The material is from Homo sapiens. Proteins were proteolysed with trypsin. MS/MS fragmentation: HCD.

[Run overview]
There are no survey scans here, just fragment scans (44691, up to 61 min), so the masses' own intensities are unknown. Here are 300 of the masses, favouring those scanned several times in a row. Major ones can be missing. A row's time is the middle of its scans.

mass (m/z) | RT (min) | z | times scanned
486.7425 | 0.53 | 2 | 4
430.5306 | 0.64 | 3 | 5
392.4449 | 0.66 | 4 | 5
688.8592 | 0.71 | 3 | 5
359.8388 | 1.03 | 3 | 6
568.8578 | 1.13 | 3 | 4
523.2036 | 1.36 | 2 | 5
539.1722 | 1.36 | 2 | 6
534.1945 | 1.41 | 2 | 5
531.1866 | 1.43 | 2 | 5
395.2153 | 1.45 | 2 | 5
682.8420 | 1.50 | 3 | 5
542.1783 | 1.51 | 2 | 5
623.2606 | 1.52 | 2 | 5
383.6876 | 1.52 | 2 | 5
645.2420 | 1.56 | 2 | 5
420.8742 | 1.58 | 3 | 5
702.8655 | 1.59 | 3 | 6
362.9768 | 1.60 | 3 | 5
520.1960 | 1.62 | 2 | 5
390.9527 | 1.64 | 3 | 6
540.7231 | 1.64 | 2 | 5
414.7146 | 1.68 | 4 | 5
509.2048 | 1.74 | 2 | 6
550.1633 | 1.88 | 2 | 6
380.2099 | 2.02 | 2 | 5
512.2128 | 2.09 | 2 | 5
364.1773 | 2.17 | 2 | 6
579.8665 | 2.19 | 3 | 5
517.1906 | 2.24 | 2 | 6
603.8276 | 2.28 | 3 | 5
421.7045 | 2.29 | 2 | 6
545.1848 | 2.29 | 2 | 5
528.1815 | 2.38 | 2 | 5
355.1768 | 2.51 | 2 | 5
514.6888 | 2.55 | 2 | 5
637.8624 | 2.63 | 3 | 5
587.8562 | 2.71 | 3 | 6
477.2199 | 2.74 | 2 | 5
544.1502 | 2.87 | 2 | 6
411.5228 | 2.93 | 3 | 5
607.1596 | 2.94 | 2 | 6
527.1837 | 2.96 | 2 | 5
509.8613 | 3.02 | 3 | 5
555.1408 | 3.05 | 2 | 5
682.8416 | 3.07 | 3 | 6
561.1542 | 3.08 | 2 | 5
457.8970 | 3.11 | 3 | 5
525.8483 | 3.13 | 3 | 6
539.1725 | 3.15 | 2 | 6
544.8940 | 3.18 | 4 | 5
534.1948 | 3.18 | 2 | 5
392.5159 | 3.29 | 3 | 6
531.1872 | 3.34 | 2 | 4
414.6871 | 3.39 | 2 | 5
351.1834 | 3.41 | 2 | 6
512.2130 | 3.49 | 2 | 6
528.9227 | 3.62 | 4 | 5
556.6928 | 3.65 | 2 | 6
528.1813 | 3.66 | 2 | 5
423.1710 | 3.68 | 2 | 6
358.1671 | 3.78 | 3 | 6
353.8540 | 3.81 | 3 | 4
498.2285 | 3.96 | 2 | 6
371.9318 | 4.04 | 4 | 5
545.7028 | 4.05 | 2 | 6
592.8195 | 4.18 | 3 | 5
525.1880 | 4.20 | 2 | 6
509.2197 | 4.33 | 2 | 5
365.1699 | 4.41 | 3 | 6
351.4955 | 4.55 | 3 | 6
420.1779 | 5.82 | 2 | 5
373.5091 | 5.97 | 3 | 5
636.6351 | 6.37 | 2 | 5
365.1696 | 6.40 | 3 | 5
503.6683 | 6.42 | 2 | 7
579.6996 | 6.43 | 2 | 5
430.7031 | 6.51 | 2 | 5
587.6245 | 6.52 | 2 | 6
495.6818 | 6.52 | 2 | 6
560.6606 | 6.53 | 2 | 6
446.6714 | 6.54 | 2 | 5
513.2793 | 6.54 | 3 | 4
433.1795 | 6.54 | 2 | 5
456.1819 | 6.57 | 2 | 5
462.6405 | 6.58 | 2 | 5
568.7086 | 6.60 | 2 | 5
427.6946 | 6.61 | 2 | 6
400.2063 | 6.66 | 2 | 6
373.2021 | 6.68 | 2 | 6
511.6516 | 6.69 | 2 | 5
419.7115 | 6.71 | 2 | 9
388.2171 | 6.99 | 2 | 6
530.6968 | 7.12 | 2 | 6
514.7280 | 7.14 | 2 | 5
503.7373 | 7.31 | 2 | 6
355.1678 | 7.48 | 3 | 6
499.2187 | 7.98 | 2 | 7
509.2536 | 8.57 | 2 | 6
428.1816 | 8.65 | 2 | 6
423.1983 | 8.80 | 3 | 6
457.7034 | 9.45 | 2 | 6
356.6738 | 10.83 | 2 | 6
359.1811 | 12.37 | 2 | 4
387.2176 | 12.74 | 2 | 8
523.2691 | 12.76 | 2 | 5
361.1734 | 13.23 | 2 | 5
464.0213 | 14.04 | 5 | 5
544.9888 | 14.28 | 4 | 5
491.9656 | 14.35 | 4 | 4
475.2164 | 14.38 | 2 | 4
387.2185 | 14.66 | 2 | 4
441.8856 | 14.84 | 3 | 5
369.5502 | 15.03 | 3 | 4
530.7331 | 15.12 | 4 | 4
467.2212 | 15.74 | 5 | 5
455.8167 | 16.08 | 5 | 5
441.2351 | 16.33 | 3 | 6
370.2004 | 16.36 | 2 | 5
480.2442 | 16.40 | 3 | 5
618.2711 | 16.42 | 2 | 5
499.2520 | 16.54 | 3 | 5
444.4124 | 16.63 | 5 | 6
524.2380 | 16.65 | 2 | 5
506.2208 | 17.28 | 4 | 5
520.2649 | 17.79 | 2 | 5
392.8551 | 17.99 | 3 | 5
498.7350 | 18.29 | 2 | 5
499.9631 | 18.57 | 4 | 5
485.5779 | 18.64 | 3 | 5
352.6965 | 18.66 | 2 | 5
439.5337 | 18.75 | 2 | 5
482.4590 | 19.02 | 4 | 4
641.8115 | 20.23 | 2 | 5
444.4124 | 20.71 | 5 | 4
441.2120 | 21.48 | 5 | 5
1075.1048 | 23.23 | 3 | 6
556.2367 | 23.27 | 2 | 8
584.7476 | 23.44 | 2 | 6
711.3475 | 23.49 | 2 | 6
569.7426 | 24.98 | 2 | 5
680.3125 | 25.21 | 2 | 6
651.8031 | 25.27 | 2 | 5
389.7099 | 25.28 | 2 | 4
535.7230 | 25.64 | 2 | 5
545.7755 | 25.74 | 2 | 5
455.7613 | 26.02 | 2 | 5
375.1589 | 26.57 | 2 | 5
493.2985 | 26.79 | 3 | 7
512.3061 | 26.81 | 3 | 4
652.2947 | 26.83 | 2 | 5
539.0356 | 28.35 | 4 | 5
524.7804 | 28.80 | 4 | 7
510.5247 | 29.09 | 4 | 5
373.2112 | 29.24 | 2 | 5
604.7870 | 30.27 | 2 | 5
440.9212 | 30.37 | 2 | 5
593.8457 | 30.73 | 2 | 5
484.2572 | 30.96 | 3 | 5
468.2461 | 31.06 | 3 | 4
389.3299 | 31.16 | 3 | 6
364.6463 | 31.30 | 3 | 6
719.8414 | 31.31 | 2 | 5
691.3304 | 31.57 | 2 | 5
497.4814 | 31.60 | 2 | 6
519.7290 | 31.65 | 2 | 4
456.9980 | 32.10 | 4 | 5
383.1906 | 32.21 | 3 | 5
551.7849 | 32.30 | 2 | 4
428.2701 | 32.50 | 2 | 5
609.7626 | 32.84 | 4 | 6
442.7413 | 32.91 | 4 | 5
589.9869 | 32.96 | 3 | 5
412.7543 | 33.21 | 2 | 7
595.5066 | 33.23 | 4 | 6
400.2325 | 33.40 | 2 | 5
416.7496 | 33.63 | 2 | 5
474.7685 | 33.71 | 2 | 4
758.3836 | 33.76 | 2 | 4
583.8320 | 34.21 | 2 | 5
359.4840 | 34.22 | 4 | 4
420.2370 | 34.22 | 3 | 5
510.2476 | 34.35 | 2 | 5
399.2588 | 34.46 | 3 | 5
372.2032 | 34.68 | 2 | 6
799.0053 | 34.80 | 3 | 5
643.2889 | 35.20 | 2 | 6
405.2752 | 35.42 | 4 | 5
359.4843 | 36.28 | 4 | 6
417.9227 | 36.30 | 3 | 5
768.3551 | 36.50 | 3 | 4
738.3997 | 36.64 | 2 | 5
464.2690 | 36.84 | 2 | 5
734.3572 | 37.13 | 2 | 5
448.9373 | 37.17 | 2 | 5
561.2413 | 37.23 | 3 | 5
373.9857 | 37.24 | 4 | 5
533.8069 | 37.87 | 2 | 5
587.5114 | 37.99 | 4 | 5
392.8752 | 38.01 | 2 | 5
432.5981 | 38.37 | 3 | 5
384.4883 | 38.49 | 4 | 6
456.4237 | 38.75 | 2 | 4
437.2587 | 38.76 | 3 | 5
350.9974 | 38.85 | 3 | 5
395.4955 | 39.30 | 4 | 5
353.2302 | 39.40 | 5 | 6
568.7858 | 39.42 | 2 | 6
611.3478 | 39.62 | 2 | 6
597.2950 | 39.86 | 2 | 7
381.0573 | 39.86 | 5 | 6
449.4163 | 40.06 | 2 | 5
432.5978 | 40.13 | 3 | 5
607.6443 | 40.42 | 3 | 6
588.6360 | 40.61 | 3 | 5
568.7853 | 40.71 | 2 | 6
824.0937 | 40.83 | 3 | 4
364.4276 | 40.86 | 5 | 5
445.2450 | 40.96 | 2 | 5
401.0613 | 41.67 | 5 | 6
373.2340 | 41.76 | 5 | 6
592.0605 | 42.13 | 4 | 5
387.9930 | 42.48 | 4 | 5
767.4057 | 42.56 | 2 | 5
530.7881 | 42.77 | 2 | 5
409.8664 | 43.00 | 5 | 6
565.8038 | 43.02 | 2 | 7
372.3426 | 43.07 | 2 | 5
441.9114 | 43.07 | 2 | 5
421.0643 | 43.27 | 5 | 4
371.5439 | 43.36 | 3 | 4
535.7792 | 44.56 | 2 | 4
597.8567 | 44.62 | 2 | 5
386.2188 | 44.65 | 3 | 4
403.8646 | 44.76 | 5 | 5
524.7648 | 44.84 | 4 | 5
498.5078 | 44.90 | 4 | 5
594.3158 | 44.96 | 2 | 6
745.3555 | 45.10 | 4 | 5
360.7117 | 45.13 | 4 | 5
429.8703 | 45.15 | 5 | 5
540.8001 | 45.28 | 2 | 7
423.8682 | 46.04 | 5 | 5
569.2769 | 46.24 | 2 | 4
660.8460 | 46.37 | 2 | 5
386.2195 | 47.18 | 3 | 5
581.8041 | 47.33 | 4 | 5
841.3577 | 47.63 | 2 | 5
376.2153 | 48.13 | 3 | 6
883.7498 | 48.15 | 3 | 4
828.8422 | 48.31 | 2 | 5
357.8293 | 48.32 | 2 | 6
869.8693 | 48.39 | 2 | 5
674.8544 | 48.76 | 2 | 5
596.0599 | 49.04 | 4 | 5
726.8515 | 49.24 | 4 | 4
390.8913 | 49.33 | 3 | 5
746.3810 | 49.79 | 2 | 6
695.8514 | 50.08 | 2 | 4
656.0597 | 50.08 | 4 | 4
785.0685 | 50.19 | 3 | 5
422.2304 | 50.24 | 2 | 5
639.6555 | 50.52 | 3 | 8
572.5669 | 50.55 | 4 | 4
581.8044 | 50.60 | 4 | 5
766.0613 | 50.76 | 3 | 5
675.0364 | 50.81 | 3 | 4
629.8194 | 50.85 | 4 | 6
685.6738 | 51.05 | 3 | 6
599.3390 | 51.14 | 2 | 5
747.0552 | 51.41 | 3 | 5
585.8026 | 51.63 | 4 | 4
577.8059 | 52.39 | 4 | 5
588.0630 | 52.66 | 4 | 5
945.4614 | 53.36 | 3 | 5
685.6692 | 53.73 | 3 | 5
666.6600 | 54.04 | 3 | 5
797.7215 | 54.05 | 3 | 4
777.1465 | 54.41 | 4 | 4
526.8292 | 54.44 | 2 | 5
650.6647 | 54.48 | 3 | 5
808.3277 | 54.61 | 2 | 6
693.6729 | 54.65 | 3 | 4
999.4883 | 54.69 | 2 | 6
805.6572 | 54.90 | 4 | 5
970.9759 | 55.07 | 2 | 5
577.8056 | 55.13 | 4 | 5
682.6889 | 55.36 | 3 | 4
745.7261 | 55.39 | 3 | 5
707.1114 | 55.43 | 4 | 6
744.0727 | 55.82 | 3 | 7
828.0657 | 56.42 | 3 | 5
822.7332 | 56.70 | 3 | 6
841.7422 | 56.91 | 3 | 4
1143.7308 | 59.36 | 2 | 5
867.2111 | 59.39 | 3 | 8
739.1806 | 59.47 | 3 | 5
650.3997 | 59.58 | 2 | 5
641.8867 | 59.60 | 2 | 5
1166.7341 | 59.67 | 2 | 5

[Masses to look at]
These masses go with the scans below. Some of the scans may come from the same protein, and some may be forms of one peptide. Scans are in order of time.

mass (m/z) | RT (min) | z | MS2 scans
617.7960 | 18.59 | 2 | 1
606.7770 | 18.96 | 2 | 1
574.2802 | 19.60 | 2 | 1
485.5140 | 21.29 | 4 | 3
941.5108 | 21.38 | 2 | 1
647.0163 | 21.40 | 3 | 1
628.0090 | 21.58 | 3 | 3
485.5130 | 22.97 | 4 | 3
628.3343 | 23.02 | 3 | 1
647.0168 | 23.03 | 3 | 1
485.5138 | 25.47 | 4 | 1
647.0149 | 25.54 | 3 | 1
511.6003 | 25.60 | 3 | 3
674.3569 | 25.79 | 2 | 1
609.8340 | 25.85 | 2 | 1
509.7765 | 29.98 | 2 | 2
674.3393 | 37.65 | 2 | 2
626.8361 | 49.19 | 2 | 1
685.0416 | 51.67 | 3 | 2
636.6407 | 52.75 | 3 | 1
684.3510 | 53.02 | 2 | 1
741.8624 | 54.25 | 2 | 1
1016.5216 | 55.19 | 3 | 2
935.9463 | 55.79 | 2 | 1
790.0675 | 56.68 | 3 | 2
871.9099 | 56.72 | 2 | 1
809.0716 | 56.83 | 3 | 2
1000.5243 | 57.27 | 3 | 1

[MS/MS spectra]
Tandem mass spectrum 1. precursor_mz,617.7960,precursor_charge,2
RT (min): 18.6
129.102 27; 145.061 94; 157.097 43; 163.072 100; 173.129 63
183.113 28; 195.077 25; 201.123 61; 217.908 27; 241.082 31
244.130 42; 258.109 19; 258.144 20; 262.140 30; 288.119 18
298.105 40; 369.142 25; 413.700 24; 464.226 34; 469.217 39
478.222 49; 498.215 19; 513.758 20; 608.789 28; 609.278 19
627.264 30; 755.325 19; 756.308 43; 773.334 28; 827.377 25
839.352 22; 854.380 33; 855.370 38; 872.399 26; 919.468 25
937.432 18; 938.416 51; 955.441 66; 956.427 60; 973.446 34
Fragment ions:
- y2+ +GS, 163.072
- y3+ +V, 262.140
- b2+ +QE, 258.109
- b6+, 773.334
- b7+ +V, 872.399
- b8+ +T, 973.446
- y2-H2O+, 145.061
- y3-H2O+, 244.130
- b2-NH3+, 241.082
- b3-H2O+, 369.142
- b4-NH3+, 498.215
- b5-NH3+, 627.264
- b6-H2O+, 755.325
- b6-NH3+, 756.308
- b7-H2O+, 854.380
- b7-NH3+, 855.370
- b8-H2O+, 955.441
- b8-NH3+, 956.427
- b8-H2O++, 478.222
- parent-H2O++, 608.789
- parent-NH3++, 609.278
- int(VG-CO), 129.102
- int(VG), 157.097
- int(VT-CO), 173.129
- int(VT-H2O), 183.113
- int(VT), 201.123
- int(EK), 258.144
Proposed peptide: QEEKEEVTVGS - 0.99
From: Stimulator of interferon genes protein (STING1, Q86WV6)

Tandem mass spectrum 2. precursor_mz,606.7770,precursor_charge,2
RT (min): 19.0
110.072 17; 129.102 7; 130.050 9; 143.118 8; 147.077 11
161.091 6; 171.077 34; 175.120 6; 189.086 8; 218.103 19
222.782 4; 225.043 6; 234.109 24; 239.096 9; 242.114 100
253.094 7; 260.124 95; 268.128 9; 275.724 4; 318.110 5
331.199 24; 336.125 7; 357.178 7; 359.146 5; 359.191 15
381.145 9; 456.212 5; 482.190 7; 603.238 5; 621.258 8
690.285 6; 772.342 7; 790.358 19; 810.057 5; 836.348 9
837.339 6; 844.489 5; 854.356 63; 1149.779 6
Fragment ions:
- y1+ +Q, 147.077
- y2+ +S, 234.109
- y3+ +M(ox), 381.145
- y4+ +T, 482.190
- y8+, 854.356
- b2+ +TS, 189.086
- b3+ +A, 260.124
- b4+ +V, 359.191
- y1-NH3+, 130.050
- y8-CH4SO+, 790.358
- y8-H2O+, 836.348
- y8-NH3+, 837.339
- b2-H2O+, 171.077
- b3-H2O+, 242.114
- a2+, 161.091
- a4+, 331.199
- int(STM(ox)-H2O), 318.110
- int(STM(ox)), 336.125
- int(PSTSTM(ox)), 621.258
Proposed peptide: TSAVPSTSTM(ox)SQ - 0.99
From: Stimulator of interferon genes protein (STING1, Q86WV6)

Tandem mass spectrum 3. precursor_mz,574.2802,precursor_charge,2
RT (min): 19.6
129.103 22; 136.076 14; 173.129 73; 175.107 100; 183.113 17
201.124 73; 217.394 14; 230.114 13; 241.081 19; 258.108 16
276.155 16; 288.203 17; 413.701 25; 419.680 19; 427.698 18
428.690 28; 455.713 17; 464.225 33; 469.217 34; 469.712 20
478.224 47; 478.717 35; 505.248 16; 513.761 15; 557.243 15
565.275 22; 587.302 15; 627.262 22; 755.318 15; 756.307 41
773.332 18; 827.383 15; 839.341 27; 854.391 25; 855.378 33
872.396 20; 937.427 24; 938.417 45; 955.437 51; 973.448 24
Against scan 1, this peptide measures about 87.03 Da lighter. The peaks in common include scan 1's b2+, b6+, b7+ and b8+. Shifted by that mass: that scan's y3+ to 175.107 (y2+ here).
Fragment ions:
- y2+ +VG, 175.107
- y3+ +T, 276.155
- b2+ +QE, 258.108
- b6+, 773.332
- b7+ +V, 872.396
- b8+ +T, 973.448
- b2-NH3+, 241.081
- b5-NH3+, 627.262
- b6-H2O+, 755.318
- b6-NH3+, 756.307
- b7-H2O+, 854.391
- b7-NH3+, 855.378
- b7-H2O++, 427.698
- b8-H2O+, 955.437
- b8-H2O++, 478.224
- b8-NH3++, 478.717
- a2+, 230.114
- parent-H2O++, 565.275
- int(VT-CO), 173.129
- int(VT-H2O), 183.113
- int(VT), 201.124
Proposed peptide: QEEKEEVTVG - 0.80
From: Stimulator of interferon genes protein (STING1, Q86WV6), if the peptide is right

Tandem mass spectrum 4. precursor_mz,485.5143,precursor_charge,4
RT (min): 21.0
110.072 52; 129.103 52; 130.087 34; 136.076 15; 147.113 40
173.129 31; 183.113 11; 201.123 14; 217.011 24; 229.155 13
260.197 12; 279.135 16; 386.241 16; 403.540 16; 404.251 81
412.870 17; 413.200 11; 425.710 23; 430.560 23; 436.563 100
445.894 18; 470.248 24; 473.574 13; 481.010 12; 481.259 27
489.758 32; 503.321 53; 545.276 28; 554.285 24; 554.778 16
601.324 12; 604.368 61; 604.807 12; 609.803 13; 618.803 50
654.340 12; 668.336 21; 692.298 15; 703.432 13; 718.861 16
Fragment ions:
- y1+ +K, 147.113
- y2+ +L, 260.197
- y4+ +GS, 404.251
- y5+ +V, 503.321
- y6+ +T, 604.368
- y7+ +V, 703.432
- y9++ +EE, 481.259
- b6++, 425.710
- b7++ +K, 489.758
- b8++ +E, 554.285
- b9++ +E, 618.803
- b9+++, 412.870
- b10++ +V, 668.336
- b10+++, 445.894
- b11++ +T, 718.861
- y1-H2O+, 129.103
- y1-NH3+, 130.087
- y4-H2O+, 386.241
- y11-NH3++, 601.324
- b8-H2O++, 545.276
- b9-H2O++, 609.803
- parent-H2O++++, 481.010
- int(VT-CO), 173.129
- int(VT-H2O), 183.113
- int(VT), 201.123
- imm(H), 110.072
Proposed peptide: H(cam)LRQEEKEEVTVGSLK - 0.30; else HLRQEE(cam)KEEVTVGSLK - 0.15; else HLRQE(cam)EKEEVTVGSLK - 0.15; else (cam)-HLRQEEKEEVTVGSLK - 0.10
From: Stimulator of interferon genes protein (STING1, Q86WV6), if the peptide is right

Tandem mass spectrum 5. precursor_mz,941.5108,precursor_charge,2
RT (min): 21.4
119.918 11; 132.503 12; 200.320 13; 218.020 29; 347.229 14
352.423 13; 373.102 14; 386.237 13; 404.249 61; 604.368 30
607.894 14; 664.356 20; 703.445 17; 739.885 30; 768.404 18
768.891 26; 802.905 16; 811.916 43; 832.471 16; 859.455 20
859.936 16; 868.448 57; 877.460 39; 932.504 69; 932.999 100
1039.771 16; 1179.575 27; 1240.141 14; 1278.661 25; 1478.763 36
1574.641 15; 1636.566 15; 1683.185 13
Fragment ions:
- y3+ +SLK, 347.229
- y4+ +G, 404.249
- y6+ +TV, 604.368
- y7+ +V, 703.445
- y8+ +E, 832.471
- b5+, 664.356
- b9+, 1179.575
- b10+ +V, 1278.661
- b12+ +TV, 1478.763
- b12++, 739.885
- b13++ +G, 768.404
- b14++ +S, 811.916
- b15++ +L, 868.448
- y4-H2O+, 386.237
- b14-H2O++, 802.905
- b15-H2O++, 859.455
- b15-NH3++, 859.936
- parent-H2O++, 932.504
- parent-NH3++, 932.999
Proposed peptide: HLRQEEKEEVTVGSLK - 0.99
From: Stimulator of interferon genes protein (STING1, Q86WV6)

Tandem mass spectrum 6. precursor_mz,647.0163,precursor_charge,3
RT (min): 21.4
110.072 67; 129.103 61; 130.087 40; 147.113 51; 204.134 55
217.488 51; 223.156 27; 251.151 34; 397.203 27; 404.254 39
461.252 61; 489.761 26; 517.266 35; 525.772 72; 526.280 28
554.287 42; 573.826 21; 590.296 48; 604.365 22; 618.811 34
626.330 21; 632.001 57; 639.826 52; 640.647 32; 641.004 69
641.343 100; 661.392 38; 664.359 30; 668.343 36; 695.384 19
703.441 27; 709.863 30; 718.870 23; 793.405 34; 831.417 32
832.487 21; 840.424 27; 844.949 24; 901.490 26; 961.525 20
Fragment ions: none
Proposed peptide: no reliable match

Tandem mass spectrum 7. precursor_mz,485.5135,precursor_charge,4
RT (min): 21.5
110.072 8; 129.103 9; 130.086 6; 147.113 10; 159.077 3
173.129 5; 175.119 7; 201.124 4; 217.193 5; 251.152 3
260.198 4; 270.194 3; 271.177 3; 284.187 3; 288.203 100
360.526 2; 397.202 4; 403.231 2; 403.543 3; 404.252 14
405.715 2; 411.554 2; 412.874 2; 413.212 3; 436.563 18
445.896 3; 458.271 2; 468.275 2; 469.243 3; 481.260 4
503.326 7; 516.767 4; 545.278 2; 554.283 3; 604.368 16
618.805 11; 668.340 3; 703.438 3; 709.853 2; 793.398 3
Fragment ions:
- y1+ +K, 147.113
- y2+ +L, 260.198
- y4+ +GS, 404.252
- y5+ +V, 503.326
- y6+ +T, 604.368
- y7+ +V, 703.438
- y9++ +EE, 481.260
- b2+ +HL, 251.152
- b6+, 793.398
- b6++, 397.202
- b8++ +K(cam)E, 554.283
- b9++ +E, 618.805
- b9+++, 412.874
- b10++ +V, 668.340
- b10+++, 445.896
- y1-H2O+, 129.103
- y1-NH3+, 130.086
- b8-H2O++, 545.278
- b11-H2O++, 709.853
- imm(H), 110.072
- b9+++ iso1, 413.212
Proposed peptide: HLRQEEK(cam)EEVTVGSLK - 0.40; else HLRQEEKE(cam)EVTVGSLK - 0.30
From: Stimulator of interferon genes protein (STING1, Q86WV6), if the peptide is right

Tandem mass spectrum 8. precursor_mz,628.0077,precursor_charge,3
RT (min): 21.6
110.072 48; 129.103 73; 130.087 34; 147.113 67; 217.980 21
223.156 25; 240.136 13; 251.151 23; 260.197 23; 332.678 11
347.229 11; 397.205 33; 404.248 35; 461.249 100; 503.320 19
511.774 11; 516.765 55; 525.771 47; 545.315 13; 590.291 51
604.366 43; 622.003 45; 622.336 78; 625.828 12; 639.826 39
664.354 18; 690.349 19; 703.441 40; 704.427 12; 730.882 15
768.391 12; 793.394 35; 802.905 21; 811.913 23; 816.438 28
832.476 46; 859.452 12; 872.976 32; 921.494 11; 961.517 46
The same neutral mass as scan 5, at another charge and at about the same time. Shared peaks include that scan's b5+, b13++, b14++, y3+, y4+, y6+, y7+ and y8+.
Fragment ions:
- y1+ +K, 147.113
- y2+ +L, 260.197
- y3+ +S, 347.229
- y4+ +G, 404.248
- y5+ +V, 503.320
- y6+ +T, 604.366
- y7+ +V, 703.441
- y8+ +E, 832.476
- y9+ +E, 961.517
- y10++ +K, 545.315
- y14++, 816.438
- y15++ +L, 872.976
- b2+ +HL, 251.151
- b5+ +RQE, 664.354
- b5++, 332.678
- b6+ +E, 793.394
- b6++, 397.205
- b7+ +K, 921.494
- b7++, 461.249
- b8++ +E, 525.771
- b9++ +E, 590.291
- b10++ +V, 639.826
- b11++ +T, 690.349
- b13++ +VG, 768.391
- b14++ +S, 811.913
- y1-H2O+, 129.103
- y1-NH3+, 130.087
- b8-H2O++, 516.765
- b12-H2O++, 730.882
- b14-H2O++, 802.905
- b15-H2O++, 859.452
- a2+, 223.156
- parent-H2O+++, 622.003
- parent-NH3+++, 622.336
- imm(H), 110.072
Proposed peptide: HLRQEEKEEVTVGSLK - 0.99
From: Stimulator of interferon genes protein (STING1, Q86WV6)

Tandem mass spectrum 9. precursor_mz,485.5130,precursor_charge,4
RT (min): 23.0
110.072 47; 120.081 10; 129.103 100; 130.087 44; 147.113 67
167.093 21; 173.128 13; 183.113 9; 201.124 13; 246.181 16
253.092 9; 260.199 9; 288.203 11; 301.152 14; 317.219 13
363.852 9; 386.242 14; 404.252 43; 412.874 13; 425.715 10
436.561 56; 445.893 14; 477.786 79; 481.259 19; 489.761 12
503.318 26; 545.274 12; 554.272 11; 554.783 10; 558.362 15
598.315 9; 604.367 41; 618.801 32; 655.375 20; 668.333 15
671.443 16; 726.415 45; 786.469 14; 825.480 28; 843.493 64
Fragment ions:
- y1+ +K, 147.113
- y2+ +L, 260.199
- y4+ +GS, 404.252
- y5+ +V, 503.318
- y6+ +T, 604.367
- y9++ +EEV, 481.259
- b6++, 425.715
- b7++ +K, 489.761
- b8++ +E, 554.272
- b9++ +E, 618.801
- b9+++, 412.874
- b10++ +V, 668.333
- b10+++, 445.893
- b15+++, 598.315
- y1-H2O+, 129.103
- y1-NH3+, 130.087
- y4-H2O+, 386.242
- b8-H2O++, 545.274
- a1+, 167.093
- int(VT-CO), 173.128
- int(VT-H2O), 183.113
- int(VT), 201.124
- imm(H), 110.072
Proposed peptide: H(cam)LRQEEKEEVTVGSLK - 0.25; else (cam)-HLRQEEKEEVTVGSLK - 0.15; else HLRQEE(cam)KEEVTVGSLK - 0.10; else HLRQE(cam)EKEEVTVGSLK - 0.10
From: Stimulator of interferon genes protein (STING1, Q86WV6), if the peptide is right

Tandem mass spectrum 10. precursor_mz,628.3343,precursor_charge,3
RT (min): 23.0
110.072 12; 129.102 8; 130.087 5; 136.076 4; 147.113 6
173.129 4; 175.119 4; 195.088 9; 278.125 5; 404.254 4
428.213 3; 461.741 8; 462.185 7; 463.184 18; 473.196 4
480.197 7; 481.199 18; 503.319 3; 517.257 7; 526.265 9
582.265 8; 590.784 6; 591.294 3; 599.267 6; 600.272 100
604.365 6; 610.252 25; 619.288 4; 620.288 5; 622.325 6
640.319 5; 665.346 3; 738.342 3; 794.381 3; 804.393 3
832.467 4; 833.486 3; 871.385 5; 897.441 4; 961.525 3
Against scan 5, this peptide measures about 0.97 Da heavier. Recurring here: scan 5's y4+, y6+ and y8+. Shifted by that mass: scan 5's b5+ to 665.346.
Fragment ions:
- y1+ +K, 147.113
- y4+ +GSL, 404.254
- y5+ +V, 503.319
- y6+ +T, 604.365
- y8+ +EV, 832.467
- y9+ +E, 961.525
- b5+, 665.346
- b6+ +E, 794.381
- b7++ +K, 461.741
- b8++ +E, 526.265
- b9++ +E, 590.784
- b10++ +V, 640.319
- y1-H2O+, 129.102
- y1-NH3+, 130.087
- b8-H2O++, 517.257
- b9-NH3++, 582.265
- parent-H2O+++, 622.325
- imm(H), 110.072
Proposed peptide: HLRQ(deam)EEKEEVTVGSLK - 0.95
From: Stimulator of interferon genes protein (STING1, Q86WV6)

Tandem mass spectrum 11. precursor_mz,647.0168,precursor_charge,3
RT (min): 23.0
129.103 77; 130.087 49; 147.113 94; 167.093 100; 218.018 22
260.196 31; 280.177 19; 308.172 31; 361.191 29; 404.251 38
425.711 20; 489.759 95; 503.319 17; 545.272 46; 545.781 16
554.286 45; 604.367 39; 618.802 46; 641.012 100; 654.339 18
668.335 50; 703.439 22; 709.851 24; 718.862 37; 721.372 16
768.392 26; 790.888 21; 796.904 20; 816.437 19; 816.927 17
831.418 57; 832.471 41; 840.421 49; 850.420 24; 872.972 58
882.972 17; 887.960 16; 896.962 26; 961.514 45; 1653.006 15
Relative to scan 5, the neutral mass is about 57.02 Da heavier. Shared peaks include that scan's y4+, y6+, y7+ and y8+. Shifted by that mass, divided by the ion's charge: scan 5's b5+ to 721.372, b12++ to 768.392, b13++ to 796.904, b14++ to 840.421, b15++ to 896.962.
Fragment ions:
- y1+ +K, 147.113
- y2+ +L, 260.196
- y4+ +GS, 404.251
- y5+ +V, 503.319
- y6+ +T, 604.367
- y7+ +V, 703.439
- y8+ +E, 832.471
- y9+ +E, 961.514
- y14++, 816.437
- y15++ +L, 872.972
- b2+ +H(cam)L, 308.172
- b5+ +RQE, 721.372
- b5++, 361.191
- b6+ +E, 850.420
- b6++, 425.711
- b7++ +K, 489.759
- b8++ +E, 554.286
- b9++ +E, 618.802
- b10++ +V, 668.335
- b11++ +T, 718.862
- b12++ +V, 768.392
- b13++ +G, 796.904
- b14++ +S, 840.421
- b15++ +L, 896.962
- y1-H2O+, 129.103
- y1-NH3+, 130.087
- b8-H2O++, 545.272
- b11-H2O++, 709.851
- b14-H2O++, 831.418
- b15-H2O++, 887.960
- a1+, 167.093
- a2+, 280.177
- parent-H2O+++, 641.012
Proposed peptide: H(cam)LRQEEKEEVTVGSLK - 0.80; else (cam)-HLRQEEKEEVTVGSLK - 0.10
From: Stimulator of interferon genes protein (STING1, Q86WV6)

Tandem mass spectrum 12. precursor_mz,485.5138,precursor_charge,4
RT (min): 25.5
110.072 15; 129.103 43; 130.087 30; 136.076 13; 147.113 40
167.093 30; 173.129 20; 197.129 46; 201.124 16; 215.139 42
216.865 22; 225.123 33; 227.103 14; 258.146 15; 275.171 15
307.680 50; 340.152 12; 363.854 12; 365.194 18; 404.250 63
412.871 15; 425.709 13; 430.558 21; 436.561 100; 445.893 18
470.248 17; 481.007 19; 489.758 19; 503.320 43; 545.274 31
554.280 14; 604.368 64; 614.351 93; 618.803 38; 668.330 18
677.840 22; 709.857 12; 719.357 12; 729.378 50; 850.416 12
Fragment ions:
- y1+ +K, 147.113
- y4+ +GSL, 404.250
- y5+ +V, 503.320
- y6+ +T, 604.368
- b6+, 850.416
- b6++, 425.709
- b7++ +K, 489.758
- b8++ +E, 554.280
- b9++ +E, 618.803
- b9+++, 412.871
- b10++ +V, 668.330
- b10+++, 445.893
- y1-H2O+, 129.103
- y1-NH3+, 130.087
- y13-H2O++, 729.378
- b8-H2O++, 545.274
- b11-H2O++, 709.857
- a1+, 167.093
- parent-H2O++++, 481.007
- int(VT-CO), 173.129
- int(VT), 201.124
- int(EK), 258.146
- imm(H), 110.072
Proposed peptide: H(cam)LRQEEKEEVTVGSLK - 0.30; else HLRQEE(cam)KEEVTVGSLK - 0.15; else HLRQE(cam)EKEEVTVGSLK - 0.15; else (cam)-HLRQEEKEEVTVGSLK - 0.10
From: Stimulator of interferon genes protein (STING1, Q86WV6), if the peptide is right

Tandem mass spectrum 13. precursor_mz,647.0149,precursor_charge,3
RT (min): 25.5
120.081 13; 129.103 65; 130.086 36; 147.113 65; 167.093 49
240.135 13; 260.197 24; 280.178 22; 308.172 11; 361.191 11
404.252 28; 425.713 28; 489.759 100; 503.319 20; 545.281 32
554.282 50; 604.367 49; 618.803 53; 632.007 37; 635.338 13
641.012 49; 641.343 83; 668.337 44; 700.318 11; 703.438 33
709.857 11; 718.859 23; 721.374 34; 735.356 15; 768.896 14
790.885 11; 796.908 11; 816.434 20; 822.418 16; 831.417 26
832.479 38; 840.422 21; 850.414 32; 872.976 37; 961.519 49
Compared with scan 5, this peptide measures about 57.02 Da heavier. The peaks in common include scan 5's y4+, y6+, y7+ and y8+. Moved by the same mass, divided by the ion's charge: scan 5's b5+ to 721.374, b13++ to 796.908, b14++ to 840.422.
Fragment ions:
- y1+ +K, 147.113
- y2+ +L, 260.197
- y4+ +GS, 404.252
- y5+ +V, 503.319
- y6+ +T, 604.367
- y7+ +V, 703.438
- y8+ +E, 832.479
- y9+ +E, 961.519
- y14++, 816.434
- y15++ +L, 872.976
- b2+ +H(cam)L, 308.172
- b5+ +RQE, 721.374
- b5++, 361.191
- b6+ +E, 850.414
- b6++, 425.713
- b7++ +K, 489.759
- b8++ +E, 554.282
- b9++ +E, 618.803
- b10++ +V, 668.337
- b11++ +T, 718.859
- b13++ +VG, 796.908
- b14++ +S, 840.422
- y1-H2O+, 129.103
- y1-NH3+, 130.086
- b8-H2O++, 545.281
- b11-H2O++, 709.857
- b14-H2O++, 831.417
- a1+, 167.093
- a2+, 280.178
- a6+, 822.418
- parent-H2O+++, 641.012
- parent-NH3+++, 641.343
Proposed peptide: H(cam)LRQEEKEEVTVGSLK - 0.75; else (cam)-HLRQEEKEEVTVGSLK - 0.10
From: Stimulator of interferon genes protein (STING1, Q86WV6)

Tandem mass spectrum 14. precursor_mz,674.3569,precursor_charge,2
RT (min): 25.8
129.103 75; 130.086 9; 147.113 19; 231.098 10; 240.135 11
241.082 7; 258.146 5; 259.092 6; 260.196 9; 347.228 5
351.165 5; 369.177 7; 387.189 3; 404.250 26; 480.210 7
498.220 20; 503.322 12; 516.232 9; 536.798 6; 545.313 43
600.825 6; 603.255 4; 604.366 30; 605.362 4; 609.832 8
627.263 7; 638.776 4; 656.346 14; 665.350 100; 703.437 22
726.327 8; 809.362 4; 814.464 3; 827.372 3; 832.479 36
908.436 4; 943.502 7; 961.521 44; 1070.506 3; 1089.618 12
Against scan 8, this peptide measures about 534.30 Da lighter. Recurring here: that scan's y3+, y4+, y5+, y6+, y7+, y8+, y9+ and y10++. Moved by the same mass: that scan's b6+ to 259.092 (b2+ here), b7+ to 387.189 (b3+ here).
Fragment ions:
- y1+ +K, 147.113
- y2+ +L, 260.196
- y3+ +S, 347.228
- y4+ +G, 404.250
- y5+ +V, 503.322
- y6+ +T, 604.366
- y7+ +V, 703.437
- y8+ +E, 832.479
- y9+ +E, 961.521
- y10+ +K, 1089.618
- y10++, 545.313
- y11++ +E, 609.832
- b2+ +EE, 259.092
- b3+ +K, 387.189
- b4+ +E, 516.232
- y1-H2O+, 129.103
- y1-NH3+, 130.086
- y8-H2O+, 814.464
- y9-H2O+, 943.502
- y10-NH3++, 536.798
- y11-H2O++, 600.825
- b2-H2O+, 241.082
- b3-H2O+, 369.177
- b4-H2O+, 498.220
- b5-H2O+, 627.263
- b6-H2O+, 726.327
- b7-H2O+, 827.372
- b10-H2O+, 1070.506
- a2+, 231.098
- parent-H2O++, 665.350
- int(EK-H2O), 240.135
- int(EK), 258.146
Proposed peptide: EEKEEVTVGSLK - 0.99
From: Stimulator of interferon genes protein (STING1, Q86WV6)

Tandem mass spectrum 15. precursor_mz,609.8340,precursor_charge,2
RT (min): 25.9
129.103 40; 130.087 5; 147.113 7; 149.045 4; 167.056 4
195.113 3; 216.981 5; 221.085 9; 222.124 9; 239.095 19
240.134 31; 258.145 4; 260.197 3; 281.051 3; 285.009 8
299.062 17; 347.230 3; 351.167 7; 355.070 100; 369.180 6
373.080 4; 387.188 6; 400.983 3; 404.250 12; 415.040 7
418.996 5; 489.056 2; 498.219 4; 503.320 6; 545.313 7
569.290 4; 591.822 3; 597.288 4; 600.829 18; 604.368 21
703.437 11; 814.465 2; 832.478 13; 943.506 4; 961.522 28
Relative to scan 14, the neutral mass is about 129.05 Da lighter. Recurring here: scan 14's y3+, y4+, y5+, y6+, y7+, y8+, y9+ and y10++. Moved by the same mass: scan 14's b3+ to 258.145 (b2+ here), b4+ to 387.188 (b3+ here).
Fragment ions:
- y1+ +K, 147.113
- y2+ +L, 260.197
- y3+ +S, 347.230
- y4+ +G, 404.250
- y5+ +V, 503.320
- y6+ +T, 604.368
- y7+ +V, 703.437
- y8+ +E, 832.478
- y9+ +E, 961.522
- y10++ +K, 545.313
- b2+ +EK, 258.145
- b3+ +E, 387.188
- y1-H2O+, 129.103
- y1-NH3+, 130.087
- y8-H2O+, 814.465
- y9-H2O+, 943.506
- b2-H2O+, 240.134
- b3-H2O+, 369.180
- b4-H2O+, 498.219
- b5-H2O+, 597.288
- parent-H2O++, 600.829
Proposed peptide: EKEEVTVGSLK - 0.99
From: Stimulator of interferon genes protein (STING1, Q86WV6)

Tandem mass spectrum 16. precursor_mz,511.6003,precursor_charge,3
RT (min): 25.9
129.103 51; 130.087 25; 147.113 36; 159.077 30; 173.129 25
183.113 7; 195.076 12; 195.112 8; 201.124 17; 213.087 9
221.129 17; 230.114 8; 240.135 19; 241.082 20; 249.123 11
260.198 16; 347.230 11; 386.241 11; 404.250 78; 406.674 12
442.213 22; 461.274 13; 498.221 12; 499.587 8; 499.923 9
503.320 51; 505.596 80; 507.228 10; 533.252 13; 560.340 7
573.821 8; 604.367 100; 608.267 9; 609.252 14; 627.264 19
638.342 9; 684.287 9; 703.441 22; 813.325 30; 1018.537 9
Fragment ions:
- y1+ +K, 147.113
- y2+ +L, 260.198
- y3+ +S, 347.230
- y4+ +G, 404.250
- y5+ +V, 503.320
- y6+ +T, 604.367
- y7+ +V, 703.441
- y9+ +EE(cam), 1018.537
- y10++ +K, 573.821
- y11++ +E, 638.342
- y1-H2O+, 129.103
- y1-NH3+, 130.087
- y4-H2O+, 386.241
- b2-NH3+, 241.082
- b4-NH3+, 498.221
- b4-H2O++, 249.123
- b5-NH3+, 627.264
- b6-NH3+, 813.325
- b6-H2O++, 406.674
- b8-NH3++, 507.228
- a2+, 230.114
- parent-H2O+++, 505.596
- int(VT-CO), 173.129
- int(VT-H2O), 183.113
- int(VT), 201.124
Proposed peptide: QEEKEE(cam)VTVGSLK - 0.40; else QEEKE(cam)EVTVGSLK - 0.30
From: Stimulator of interferon genes protein (STING1, Q86WV6), if the peptide is right

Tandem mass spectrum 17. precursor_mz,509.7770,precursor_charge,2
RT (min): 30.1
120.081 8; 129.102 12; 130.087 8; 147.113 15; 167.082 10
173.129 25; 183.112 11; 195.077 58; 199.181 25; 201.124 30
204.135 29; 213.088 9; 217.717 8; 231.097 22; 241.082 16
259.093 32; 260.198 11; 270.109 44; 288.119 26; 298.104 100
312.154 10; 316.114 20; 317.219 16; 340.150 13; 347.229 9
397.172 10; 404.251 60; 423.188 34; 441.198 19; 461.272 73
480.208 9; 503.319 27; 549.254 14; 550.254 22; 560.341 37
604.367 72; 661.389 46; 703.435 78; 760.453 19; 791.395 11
Fragment ions:
- y1+ +K, 147.113
- y2+ +L, 260.198
- y3+ +S, 347.229
- y4+ +G, 404.251
- y5+ +V, 503.319
- y6+ +T, 604.367
- y7+ +V, 703.435
- b2+ +EE(cam), 316.114
- y1-H2O+, 129.102
- y1-NH3+, 130.087
- b2-H2O+, 298.104
- b3-H2O+, 397.172
- a2+, 288.119
Proposed peptide: EE(cam)VTVGSLK - 0.40; else E(cam)EVTVGSLK - 0.25; else (cam)-EEVTVGSLK - 0.05
From: Stimulator of interferon genes protein (STING1, Q86WV6), if the peptide is right

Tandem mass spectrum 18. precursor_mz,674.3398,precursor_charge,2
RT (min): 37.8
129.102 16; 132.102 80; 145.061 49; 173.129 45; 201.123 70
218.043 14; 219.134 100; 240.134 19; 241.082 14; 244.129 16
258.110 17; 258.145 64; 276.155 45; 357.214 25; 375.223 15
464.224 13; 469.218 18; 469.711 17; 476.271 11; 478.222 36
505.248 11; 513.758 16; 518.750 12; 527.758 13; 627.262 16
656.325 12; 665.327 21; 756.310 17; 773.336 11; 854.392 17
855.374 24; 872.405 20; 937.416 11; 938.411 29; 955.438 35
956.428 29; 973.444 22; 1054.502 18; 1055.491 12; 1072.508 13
Compared with scan 1, this peptide measures about 113.09 Da heavier. Shared peaks include scan 1's b2+, b6+, b7+ and b8+. Shifted by that mass: scan 1's y2+ to 276.155 (y3+ here), y3+ to 375.223 (y4+ here).
Fragment ions:
- y1+ +L, 132.102
- y2+ +S, 219.134
- y3+ +G, 276.155
- y4+ +V, 375.223
- y5+ +T, 476.271
- b2+ +QE, 258.110
- b6+, 773.336
- b7+ +V, 872.405
- b8+ +T, 973.444
- b9+ +V, 1072.508
- y2-H2O+, 201.123
- y3-H2O+, 258.145
- y4-H2O+, 357.214
- b2-NH3+, 241.082
- b5-NH3+, 627.262
- b6-NH3+, 756.310
- b7-H2O+, 854.392
- b7-NH3+, 855.374
- b8-H2O+, 955.438
- b8-NH3+, 956.428
- b8-H2O++, 478.222
- b9-H2O+, 1054.502
- b9-NH3+, 1055.491
- b9-H2O++, 527.758
- parent-H2O++, 665.327
- int(GS), 145.061
- int(VGS), 244.129
Proposed peptide: QEEKEEVTVGSL - 0.99
From: Stimulator of interferon genes protein (STING1, Q86WV6)

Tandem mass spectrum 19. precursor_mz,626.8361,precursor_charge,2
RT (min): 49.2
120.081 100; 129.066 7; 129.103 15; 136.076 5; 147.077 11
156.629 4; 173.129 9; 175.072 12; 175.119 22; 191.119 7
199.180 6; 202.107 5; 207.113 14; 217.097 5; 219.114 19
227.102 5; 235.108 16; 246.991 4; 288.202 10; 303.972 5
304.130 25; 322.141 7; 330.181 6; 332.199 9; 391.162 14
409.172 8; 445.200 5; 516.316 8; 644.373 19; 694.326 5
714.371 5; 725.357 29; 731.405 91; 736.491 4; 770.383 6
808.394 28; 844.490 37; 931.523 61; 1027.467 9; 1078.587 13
Fragment ions:
- y1+ +R, 175.119
- y2+ +L, 288.202
- y4+ +EV, 516.316
- y5+ +Q, 644.373
- y6+ +S, 731.405
- y7+ +L, 844.490
- y8+ +S, 931.523
- y9+ +F, 1078.587
- b2+ +SS, 175.072
- b3+ +F, 322.141
- b4+ +S, 409.172
- b3-H2O+, 304.130
- b4-H2O+, 391.162
- a2+, 147.077
- int(SF-CO), 207.113
- int(SF-H2O), 217.097
- int(SF), 235.108
- imm(F), 120.081
Proposed peptide: SSFSLSQEVLR - 0.99
From: Stimulator of interferon genes protein (STING1, Q86WV6)

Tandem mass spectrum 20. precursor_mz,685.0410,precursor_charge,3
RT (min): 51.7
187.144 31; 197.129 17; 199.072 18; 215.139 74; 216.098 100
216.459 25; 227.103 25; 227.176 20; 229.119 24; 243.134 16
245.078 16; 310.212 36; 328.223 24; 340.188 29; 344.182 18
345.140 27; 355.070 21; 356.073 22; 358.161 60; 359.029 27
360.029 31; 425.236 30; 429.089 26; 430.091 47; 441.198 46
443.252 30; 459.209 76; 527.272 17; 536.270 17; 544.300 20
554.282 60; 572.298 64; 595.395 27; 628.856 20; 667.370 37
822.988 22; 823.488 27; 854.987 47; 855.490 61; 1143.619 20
Fragment ions:
- y5+, 595.395
- y10+, 1143.619
- y11++ +I, 628.856
- y15++, 854.987
- b2+ +SQ, 216.098
- b3+ +E, 345.140
- y15-CH4SO++, 822.988
- b2-NH3+, 199.072
- y15-CH4SO++ iso1, 823.488
- y15++ iso1, 855.490
Proposed peptide: SQEPELLISGM(ox)EKPLPLR - 0.90
From: Stimulator of interferon genes protein (STING1, Q86WV6)

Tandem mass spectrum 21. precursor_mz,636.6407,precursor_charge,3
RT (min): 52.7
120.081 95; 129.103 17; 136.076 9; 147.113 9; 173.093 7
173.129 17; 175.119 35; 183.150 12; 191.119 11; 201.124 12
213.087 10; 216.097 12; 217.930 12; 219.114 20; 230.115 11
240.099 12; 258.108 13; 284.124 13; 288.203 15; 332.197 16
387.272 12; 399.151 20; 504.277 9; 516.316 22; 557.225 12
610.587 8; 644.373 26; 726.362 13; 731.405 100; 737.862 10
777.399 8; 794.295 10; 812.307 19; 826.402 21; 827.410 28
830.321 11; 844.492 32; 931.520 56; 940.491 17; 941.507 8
Relative to scan 19, the neutral mass is about 655.24 Da heavier. The peaks in common include that scan's y1+, y2+, y4+, y5+, y6+, y7+ and y8+. Moved by the same mass: scan 19's b2+ to 830.321 (b8+ here).
Fragment ions:
- y1+ +R, 175.119
- y2+ +L, 288.203
- y3+ +V, 387.272
- y4+ +E, 516.316
- y5+ +Q, 644.373
- y6+ +S, 731.405
- y7+ +L, 844.492
- y8+ +S, 931.520
- b2+ +QE, 258.108
- b8+, 830.321
- b2-H2O+, 240.099
- b8-H2O+, 812.307
- a2+, 230.115
- int(SL-CO), 173.129
- int(SL), 201.124
- int(SQ), 216.097
- int(PAD), 284.124
- int(PADD), 399.151
- imm(F), 120.081
Proposed peptide: QEPADDSSFSLSQEVLR - 0.99
From: Stimulator of interferon genes protein (STING1, Q86WV6)

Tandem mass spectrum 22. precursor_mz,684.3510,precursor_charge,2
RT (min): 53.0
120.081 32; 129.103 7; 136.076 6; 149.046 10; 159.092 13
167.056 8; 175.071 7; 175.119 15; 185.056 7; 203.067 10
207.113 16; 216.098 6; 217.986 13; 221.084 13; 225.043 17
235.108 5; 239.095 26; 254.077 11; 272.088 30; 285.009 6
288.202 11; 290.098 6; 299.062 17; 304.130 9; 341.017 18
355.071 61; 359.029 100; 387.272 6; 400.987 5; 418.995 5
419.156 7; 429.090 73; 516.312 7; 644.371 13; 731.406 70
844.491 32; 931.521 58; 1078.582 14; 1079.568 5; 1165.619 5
Compared with scan 19, this peptide measures about 115.03 Da heavier. The peaks in common include scan 19's y1+, y2+, y4+, y5+, y6+, y7+, y8+ and y9+. Moved by the same mass: that scan's b2+ to 290.098 (b3+ here).
Fragment ions:
- y1+ +R, 175.119
- y2+ +L, 288.202
- y3+ +V, 387.272
- y4+ +E, 516.312
- y5+ +Q, 644.371
- y6+ +S, 731.406
- y7+ +L, 844.491
- y8+ +S, 931.521
- y9+ +F, 1078.582
- y10+ +S, 1165.619
- b2+ +DS, 203.067
- b3+ +S, 290.098
- b2-H2O+, 185.056
- b3-H2O+, 272.088
- b4-H2O+, 419.156
- a2+, 175.071
- int(SF-CO), 207.113
- int(SQ), 216.098
- int(SF), 235.108
- imm(F), 120.081
Proposed peptide: DSSFSLSQEVLR - 0.90
From: Stimulator of interferon genes protein (STING1, Q86WV6)

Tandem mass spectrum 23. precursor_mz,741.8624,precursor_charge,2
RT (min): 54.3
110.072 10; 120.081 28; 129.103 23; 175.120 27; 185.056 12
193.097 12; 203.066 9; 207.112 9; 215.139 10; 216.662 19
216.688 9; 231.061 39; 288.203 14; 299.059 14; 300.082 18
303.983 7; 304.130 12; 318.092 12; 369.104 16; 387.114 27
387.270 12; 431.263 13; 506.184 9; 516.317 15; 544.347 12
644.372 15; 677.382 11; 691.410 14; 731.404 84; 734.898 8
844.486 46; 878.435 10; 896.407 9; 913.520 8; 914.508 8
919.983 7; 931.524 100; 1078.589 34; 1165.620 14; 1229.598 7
Relative to scan 22, the neutral mass is about 115.02 Da heavier. Recurring here: that scan's y3+, y4+, y5+, y6+, y7+, y8+, y9+ and y10+. Shifted by that mass: scan 22's b2+ to 318.092 (b3+ here).
Fragment ions:
- y1+ +R, 175.120
- y2+ +L, 288.203
- y3+ +V, 387.270
- y4+ +E, 516.317
- y5+ +Q, 644.372
- y6+ +S, 731.404
- y7+ +L, 844.486
- y8+ +S, 931.524
- y9+ +F, 1078.589
- y10+ +S, 1165.620
- b2+ +DD, 231.061
- b3+ +S, 318.092
- y8-H2O+, 913.520
- b3-H2O+, 300.082
- b4-H2O+, 387.114
- a2+, 203.066
- imm(F), 120.081
Proposed peptide: DDSSFSLSQEVLR - 0.99
From: Stimulator of interferon genes protein (STING1, Q86WV6)

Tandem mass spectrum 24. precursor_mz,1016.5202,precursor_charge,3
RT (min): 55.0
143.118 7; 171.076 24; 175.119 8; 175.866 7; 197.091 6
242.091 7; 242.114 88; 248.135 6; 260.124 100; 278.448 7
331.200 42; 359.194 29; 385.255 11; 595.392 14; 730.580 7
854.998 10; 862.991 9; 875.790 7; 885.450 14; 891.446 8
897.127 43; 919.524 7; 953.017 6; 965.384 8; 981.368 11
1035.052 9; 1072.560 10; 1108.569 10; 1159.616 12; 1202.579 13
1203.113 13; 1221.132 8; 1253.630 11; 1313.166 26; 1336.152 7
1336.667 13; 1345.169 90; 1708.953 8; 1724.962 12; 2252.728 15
Fragment ions:
- y1+ +R, 175.119
- y3+ +PL, 385.255
- y5+ +PL, 595.392
- y10+, 1159.616
- y15+, 1724.962
- y15++, 862.991
- y18++ +SQE, 1035.052
- y19++ +M(ox), 1108.569
- y24++, 1345.169
- b3+ +TSA, 260.124
- b4+ +V, 359.194
- y24-NH3++, 1336.667
- b2-H2O+, 171.076
- b3-H2O+, 242.114
- a4+, 331.200
Proposed peptide: TSAVPSTSTM(ox)SQEPELLISGM(diox)EKPLPLR - 0.40
From: Stimulator of interferon genes protein (STING1, Q86WV6), if the peptide is right

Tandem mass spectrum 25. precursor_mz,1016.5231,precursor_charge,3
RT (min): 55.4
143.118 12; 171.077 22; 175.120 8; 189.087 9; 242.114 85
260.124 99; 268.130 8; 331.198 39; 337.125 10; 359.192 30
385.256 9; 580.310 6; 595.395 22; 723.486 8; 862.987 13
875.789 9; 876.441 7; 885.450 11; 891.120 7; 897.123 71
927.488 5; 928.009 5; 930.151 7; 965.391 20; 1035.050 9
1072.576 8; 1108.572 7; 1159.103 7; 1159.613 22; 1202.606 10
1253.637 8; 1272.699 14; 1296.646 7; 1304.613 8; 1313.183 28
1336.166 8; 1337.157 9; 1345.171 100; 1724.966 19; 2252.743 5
Relative to scan 2, this peptide measures about 1835.01 Da heavier. The peaks in common include that scan's b2+, b3+ and b4+.
Fragment ions:
- y1+ +R, 175.120
- y3+ +PL, 385.256
- y5+ +PL, 595.395
- y6+ +K, 723.486
- y9+ +GM(diox)E, 1072.576
- y10+ +S, 1159.613
- y10++, 580.310
- y11+ +I, 1272.699
- y15+, 1724.966
- y15++, 862.987
- y18++ +SQE, 1035.050
- y19++ +M(ox), 1108.572
- y20++ +T, 1159.103
- y21++ +S, 1202.606
- y23++ +ST, 1296.646
- y24++ +P, 1345.171
- b2+ +TS, 189.087
- b3+ +A, 260.124
- b4+ +V, 359.192
- y24-CH4SO++, 1313.183
- y24-H2O++, 1336.166
- b2-H2O+, 171.077
- b3-H2O+, 242.114
- a4+, 331.198
Proposed peptide: TSAVPSTSTM(ox)SQEPELLISGM(diox)EKPLPLR - 0.85
From: Stimulator of interferon genes protein (STING1, Q86WV6)

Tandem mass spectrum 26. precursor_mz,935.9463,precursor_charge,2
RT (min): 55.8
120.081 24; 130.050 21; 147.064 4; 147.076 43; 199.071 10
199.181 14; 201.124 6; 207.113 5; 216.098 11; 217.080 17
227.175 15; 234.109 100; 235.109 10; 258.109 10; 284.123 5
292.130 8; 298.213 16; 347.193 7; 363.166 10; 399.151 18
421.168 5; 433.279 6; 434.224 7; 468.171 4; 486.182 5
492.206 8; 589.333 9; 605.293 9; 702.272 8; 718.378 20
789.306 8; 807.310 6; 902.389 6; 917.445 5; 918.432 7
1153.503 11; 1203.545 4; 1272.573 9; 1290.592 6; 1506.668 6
Fragment ions:
- y1+ +Q, 147.076
- y2+ +S, 234.109
- y3+ +L, 347.193
- y4+ +S, 434.224
- y11+, 1153.503
- b2+ +LI, 227.175
- b3+ +A, 298.213
- b5+ +YQ, 589.333
- b6+ +E, 718.378
- b11+, 1203.545
- b12+ +S, 1290.592
- y1-NH3+, 130.050
- y2-H2O+, 216.098
- y2-NH3+, 217.080
- b12-H2O+, 1272.573
- b14-H2O+, 1506.668
- a2+, 199.181
- int(SL), 201.124
- int(AY-CO), 207.113
- int(AY), 235.109
- int(QE), 258.109
- int(PAD), 284.123
- int(YQ), 292.130
- int(AYQ), 363.166
- int(PADD), 399.151
- int(PADDS), 486.182
- int(AYQE), 492.206
- imm(F), 120.081
Proposed peptide: LIAYQEPADDSSFSLSQ - 0.99
From: Stimulator of interferon genes protein (STING1, Q86WV6)

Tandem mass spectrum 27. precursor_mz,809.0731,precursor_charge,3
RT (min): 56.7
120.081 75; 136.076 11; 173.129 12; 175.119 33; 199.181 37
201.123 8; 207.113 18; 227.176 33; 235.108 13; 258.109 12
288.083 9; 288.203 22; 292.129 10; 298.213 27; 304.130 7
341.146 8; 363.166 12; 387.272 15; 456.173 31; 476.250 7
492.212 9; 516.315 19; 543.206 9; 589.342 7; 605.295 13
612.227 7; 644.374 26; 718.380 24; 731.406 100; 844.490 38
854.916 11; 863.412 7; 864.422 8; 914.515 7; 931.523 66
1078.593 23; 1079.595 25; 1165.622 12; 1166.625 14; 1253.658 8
Fragment ions: none
Proposed peptide: no confident match

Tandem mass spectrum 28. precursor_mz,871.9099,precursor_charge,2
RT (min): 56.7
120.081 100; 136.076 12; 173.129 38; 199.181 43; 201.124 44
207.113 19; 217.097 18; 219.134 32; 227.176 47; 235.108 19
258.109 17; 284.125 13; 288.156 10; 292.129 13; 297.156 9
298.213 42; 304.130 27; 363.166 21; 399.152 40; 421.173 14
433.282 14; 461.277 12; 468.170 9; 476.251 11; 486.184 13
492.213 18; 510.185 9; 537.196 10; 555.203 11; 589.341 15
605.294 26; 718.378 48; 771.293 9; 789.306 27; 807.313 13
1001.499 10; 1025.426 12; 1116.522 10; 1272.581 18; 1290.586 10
Against scan 26, the neutral mass is about 128.07 Da lighter. Shared peaks include that scan's b2+, b3+, b5+, b6+ and b12+.
Fragment ions:
- y2+ +LS, 219.134
- b2+ +LI, 227.176
- b3+ +A, 298.213
- b4+ +Y, 461.277
- b5+ +Q, 589.341
- b6+ +E, 718.378
- b9+ +PAD, 1001.499
- b10+ +D, 1116.522
- b12+ +SS, 1290.586
- y2-H2O+, 201.124
- y3-H2O+, 288.156
- b12-H2O+, 1272.581
- a2+, 199.181
- a4+, 433.282
- int(AY-CO), 207.113
- int(AY), 235.108
- int(QE), 258.109
- int(PAD), 284.125
- int(YQ), 292.129
- int(AYQ), 363.166
- int(PADD), 399.152
- int(YQE), 421.173
- int(IAYQ), 476.251
- int(PADDS), 486.184
- int(AYQE), 492.213
- imm(F), 120.081
- imm(Y), 136.076
Proposed peptide: LIAYQEPADDSSFSLS - 0.99
From: Stimulator of interferon genes protein (STING1, Q86WV6)

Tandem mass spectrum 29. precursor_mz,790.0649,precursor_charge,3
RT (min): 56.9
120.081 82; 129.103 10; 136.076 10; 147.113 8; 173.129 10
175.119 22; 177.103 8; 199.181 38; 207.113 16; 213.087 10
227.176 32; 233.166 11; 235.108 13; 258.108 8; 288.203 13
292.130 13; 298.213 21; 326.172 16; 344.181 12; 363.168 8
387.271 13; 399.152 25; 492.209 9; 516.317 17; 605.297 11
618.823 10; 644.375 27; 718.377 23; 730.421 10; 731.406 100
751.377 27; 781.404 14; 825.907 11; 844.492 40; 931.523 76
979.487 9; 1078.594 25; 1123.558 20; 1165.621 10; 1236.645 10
Relative to scan 21, the neutral mass is about 460.27 Da heavier. Shared peaks include that scan's y1+, y2+, y3+, y4+, y5+, y6+, y7+ and y8+. Shifted by that mass: that scan's b2+ to 718.377 (b6+ here).
Fragment ions:
- y1+ +R, 175.119
- y2+ +L, 288.203
- y3+ +V, 387.271
- y4+ +E, 516.317
- y5+ +Q, 644.375
- y6+ +S, 731.406
- y7+ +L, 844.492
- y8+ +S, 931.523
- y9+ +F, 1078.594
- y10+ +S, 1165.621
- y15++, 825.907
- b2+ +LI, 227.176
- b3+ +A, 298.213
- b6+ +YQE, 718.377
- a2+, 199.181
- int(AY-CO), 207.113
- int(AY), 235.108
- int(QE), 258.108
- int(YQ), 292.130
- int(AYQ), 363.168
- int(PADD), 399.152
- int(AYQE), 492.209
- imm(F), 120.081
- imm(Y), 136.076
Proposed peptide: LIAYQEPADDSSFSLSQEVLR - 0.99
From: Stimulator of interferon genes protein (STING1, Q86WV6)

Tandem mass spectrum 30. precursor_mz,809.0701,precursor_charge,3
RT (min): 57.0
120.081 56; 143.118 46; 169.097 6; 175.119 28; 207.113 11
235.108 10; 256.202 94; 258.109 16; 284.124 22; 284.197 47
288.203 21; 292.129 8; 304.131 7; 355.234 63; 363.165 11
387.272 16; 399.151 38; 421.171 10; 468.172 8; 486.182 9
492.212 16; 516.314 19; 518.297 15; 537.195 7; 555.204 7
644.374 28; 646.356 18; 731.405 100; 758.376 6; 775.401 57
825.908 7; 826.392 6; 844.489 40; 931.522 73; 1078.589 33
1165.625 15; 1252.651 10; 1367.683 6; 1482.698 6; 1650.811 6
Compared with scan 29, this peptide measures about 57.02 Da heavier. The peaks in common include that scan's y4+, y5+, y6+, y7+, y8+, y9+, y10+ and y15++. Moved by the same mass: that scan's b2+ to 284.197, b3+ to 355.234, b6+ to 775.401.
Fragment ions:
- y1+ +R, 175.119
- y2+ +L, 288.203
- y3+ +V, 387.272
- y4+ +E, 516.314
- y5+ +Q, 644.374
- y6+ +S, 731.405
- y7+ +L, 844.489
- y8+ +S, 931.522
- y9+ +F, 1078.589
- y10+ +S, 1165.625
- y11+ +S, 1252.651
- y12+ +D, 1367.683
- y13+ +D, 1482.698
- y15+ +PA, 1650.811
- y15++, 825.908
- b2+ +(cam)-LI, 284.197
- b3+ +A, 355.234
- b4+ +Y, 518.297
- b5+ +Q, 646.356
- b6+ +E, 775.401
- b6-NH3+, 758.376
- a1+, 143.118
- a2+, 256.202
- int(PA), 169.097
- int(AY-CO), 207.113
- int(AY), 235.108
- int(QE), 258.109
- int(PAD), 284.124
- int(YQ), 292.129
- int(AYQ), 363.165
- int(PADD), 399.151
- int(YQE), 421.171
- int(PADDS), 486.182
- int(AYQE), 492.212
- imm(F), 120.081
Proposed peptide: (cam)-LIAYQEPADDSSFSLSQEVLR - 0.70
From: Stimulator of interferon genes protein (STING1, Q86WV6), if the peptide is right

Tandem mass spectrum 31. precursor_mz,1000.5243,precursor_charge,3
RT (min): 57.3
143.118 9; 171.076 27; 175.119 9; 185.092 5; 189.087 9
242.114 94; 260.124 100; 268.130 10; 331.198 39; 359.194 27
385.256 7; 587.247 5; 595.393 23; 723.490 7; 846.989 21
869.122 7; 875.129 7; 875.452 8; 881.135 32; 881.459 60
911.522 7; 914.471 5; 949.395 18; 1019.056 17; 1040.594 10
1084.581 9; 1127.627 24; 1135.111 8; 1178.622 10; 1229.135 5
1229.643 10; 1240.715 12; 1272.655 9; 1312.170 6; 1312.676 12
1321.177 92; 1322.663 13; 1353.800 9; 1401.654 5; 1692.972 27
Compared with scan 25, this peptide measures about 48.00 Da lighter. Recurring here: that scan's b2+, b3+, b4+, y1+, y3+, y5+ and y6+. Moved by the same mass, divided by the ion's charge: that scan's y19++ to 1084.581, y20++ to 1135.111, y21++ to 1178.622, y23++ to 1272.655, y24++ to 1321.177.
Fragment ions:
- y1+ +R, 175.119
- y3+ +PL, 385.256
- y5+ +PL, 595.393
- y6+ +K, 723.490
- y9+ +GME, 1040.594
- y10+ +S, 1127.627
- y11+ +I, 1240.715
- y12+ +L, 1353.800
- y15+ +PEL, 1692.972
- y15++, 846.989
- y16++ +E, 911.522
- y18++ +SQ, 1019.056
- y19++ +M, 1084.581
- y20++ +T, 1135.111
- y21++ +S, 1178.622
- y22++ +T, 1229.135
- y23++ +S, 1272.655
- y24++ +P, 1321.177
- b2+ +TS, 189.087
- b3+ +A, 260.124
- b4+ +V, 359.194
- y24-H2O++, 1312.170
- y24-NH3++, 1312.676
- b2-H2O+, 171.076
- b3-H2O+, 242.114
- a4+, 331.198
- int(PS), 185.092
- y22++ iso1, 1229.643
Proposed peptide: TSAVPSTSTMSQEPELLISGMEKPLPLR - 0.99
From: Stimulator of interferon genes protein (STING1, Q86WV6)

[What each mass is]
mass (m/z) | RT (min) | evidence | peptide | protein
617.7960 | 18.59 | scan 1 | QEEKEEVTVGS | STING1
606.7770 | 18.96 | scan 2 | TSAVPSTSTM(ox)SQ | STING1
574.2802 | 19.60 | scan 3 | QEEKEEVTVG (uncertain) | STING1, if the peptide is right
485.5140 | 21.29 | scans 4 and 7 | HLRQEEK(cam)EEVTVGSLK (only a guess) | STING1, if the peptide is right
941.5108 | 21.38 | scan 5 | HLRQEEKEEVTVGSLK | STING1
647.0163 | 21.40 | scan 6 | unknown | -
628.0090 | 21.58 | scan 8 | HLRQEEKEEVTVGSLK | STING1
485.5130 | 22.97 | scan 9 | H(cam)LRQEEKEEVTVGSLK (only a guess) | STING1, if the peptide is right
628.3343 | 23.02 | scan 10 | HLRQ(deam)EEKEEVTVGSLK | STING1
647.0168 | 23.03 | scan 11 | H(cam)LRQEEKEEVTVGSLK (site uncertain) | STING1
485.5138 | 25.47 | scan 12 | H(cam)LRQEEKEEVTVGSLK (only a guess) | STING1, if the peptide is right
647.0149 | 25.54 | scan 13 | H(cam)LRQEEKEEVTVGSLK (site uncertain) | STING1
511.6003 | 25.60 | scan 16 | QEEKEE(cam)VTVGSLK (only a guess) | STING1, if the peptide is right
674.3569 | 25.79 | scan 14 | EEKEEVTVGSLK | STING1
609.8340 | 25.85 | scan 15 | EKEEVTVGSLK | STING1
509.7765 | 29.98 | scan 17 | EE(cam)VTVGSLK (only a guess) | STING1, if the peptide is right
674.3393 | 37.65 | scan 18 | QEEKEEVTVGSL | STING1
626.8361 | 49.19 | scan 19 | SSFSLSQEVLR | STING1
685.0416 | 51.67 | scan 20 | SQEPELLISGM(ox)EKPLPLR | STING1
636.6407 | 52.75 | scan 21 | QEPADDSSFSLSQEVLR | STING1
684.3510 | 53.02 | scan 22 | DSSFSLSQEVLR | STING1
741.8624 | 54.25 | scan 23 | DDSSFSLSQEVLR | STING1
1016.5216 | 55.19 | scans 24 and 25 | TSAVPSTSTM(ox)SQEPELLISGM(diox)EKPLPLR | STING1
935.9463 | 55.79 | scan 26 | LIAYQEPADDSSFSLSQ | STING1
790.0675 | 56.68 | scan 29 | LIAYQEPADDSSFSLSQEVLR | STING1
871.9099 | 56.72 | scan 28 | LIAYQEPADDSSFSLS | STING1
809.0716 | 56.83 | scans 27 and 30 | (cam)-LIAYQEPADDSSFSLSQEVLR (uncertain) | STING1, if the peptide is right
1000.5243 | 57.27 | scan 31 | TSAVPSTSTMSQEPELLISGMEKPLPLR | STING1

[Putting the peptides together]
- Scans 1, 2, 5, 8, 10, 11, 13, 14, 15, 18, 19, 20, 21, 22, 23, 25, 26, 28, 29 and 31: 15 peptides of Stimulator of interferon genes protein (STING1, Q86WV6). These scans cover residues 311-375 of its 379 residues. Scans 3, 4, 7, 9, 12, 16, 17, 24 and 30 may belong here too.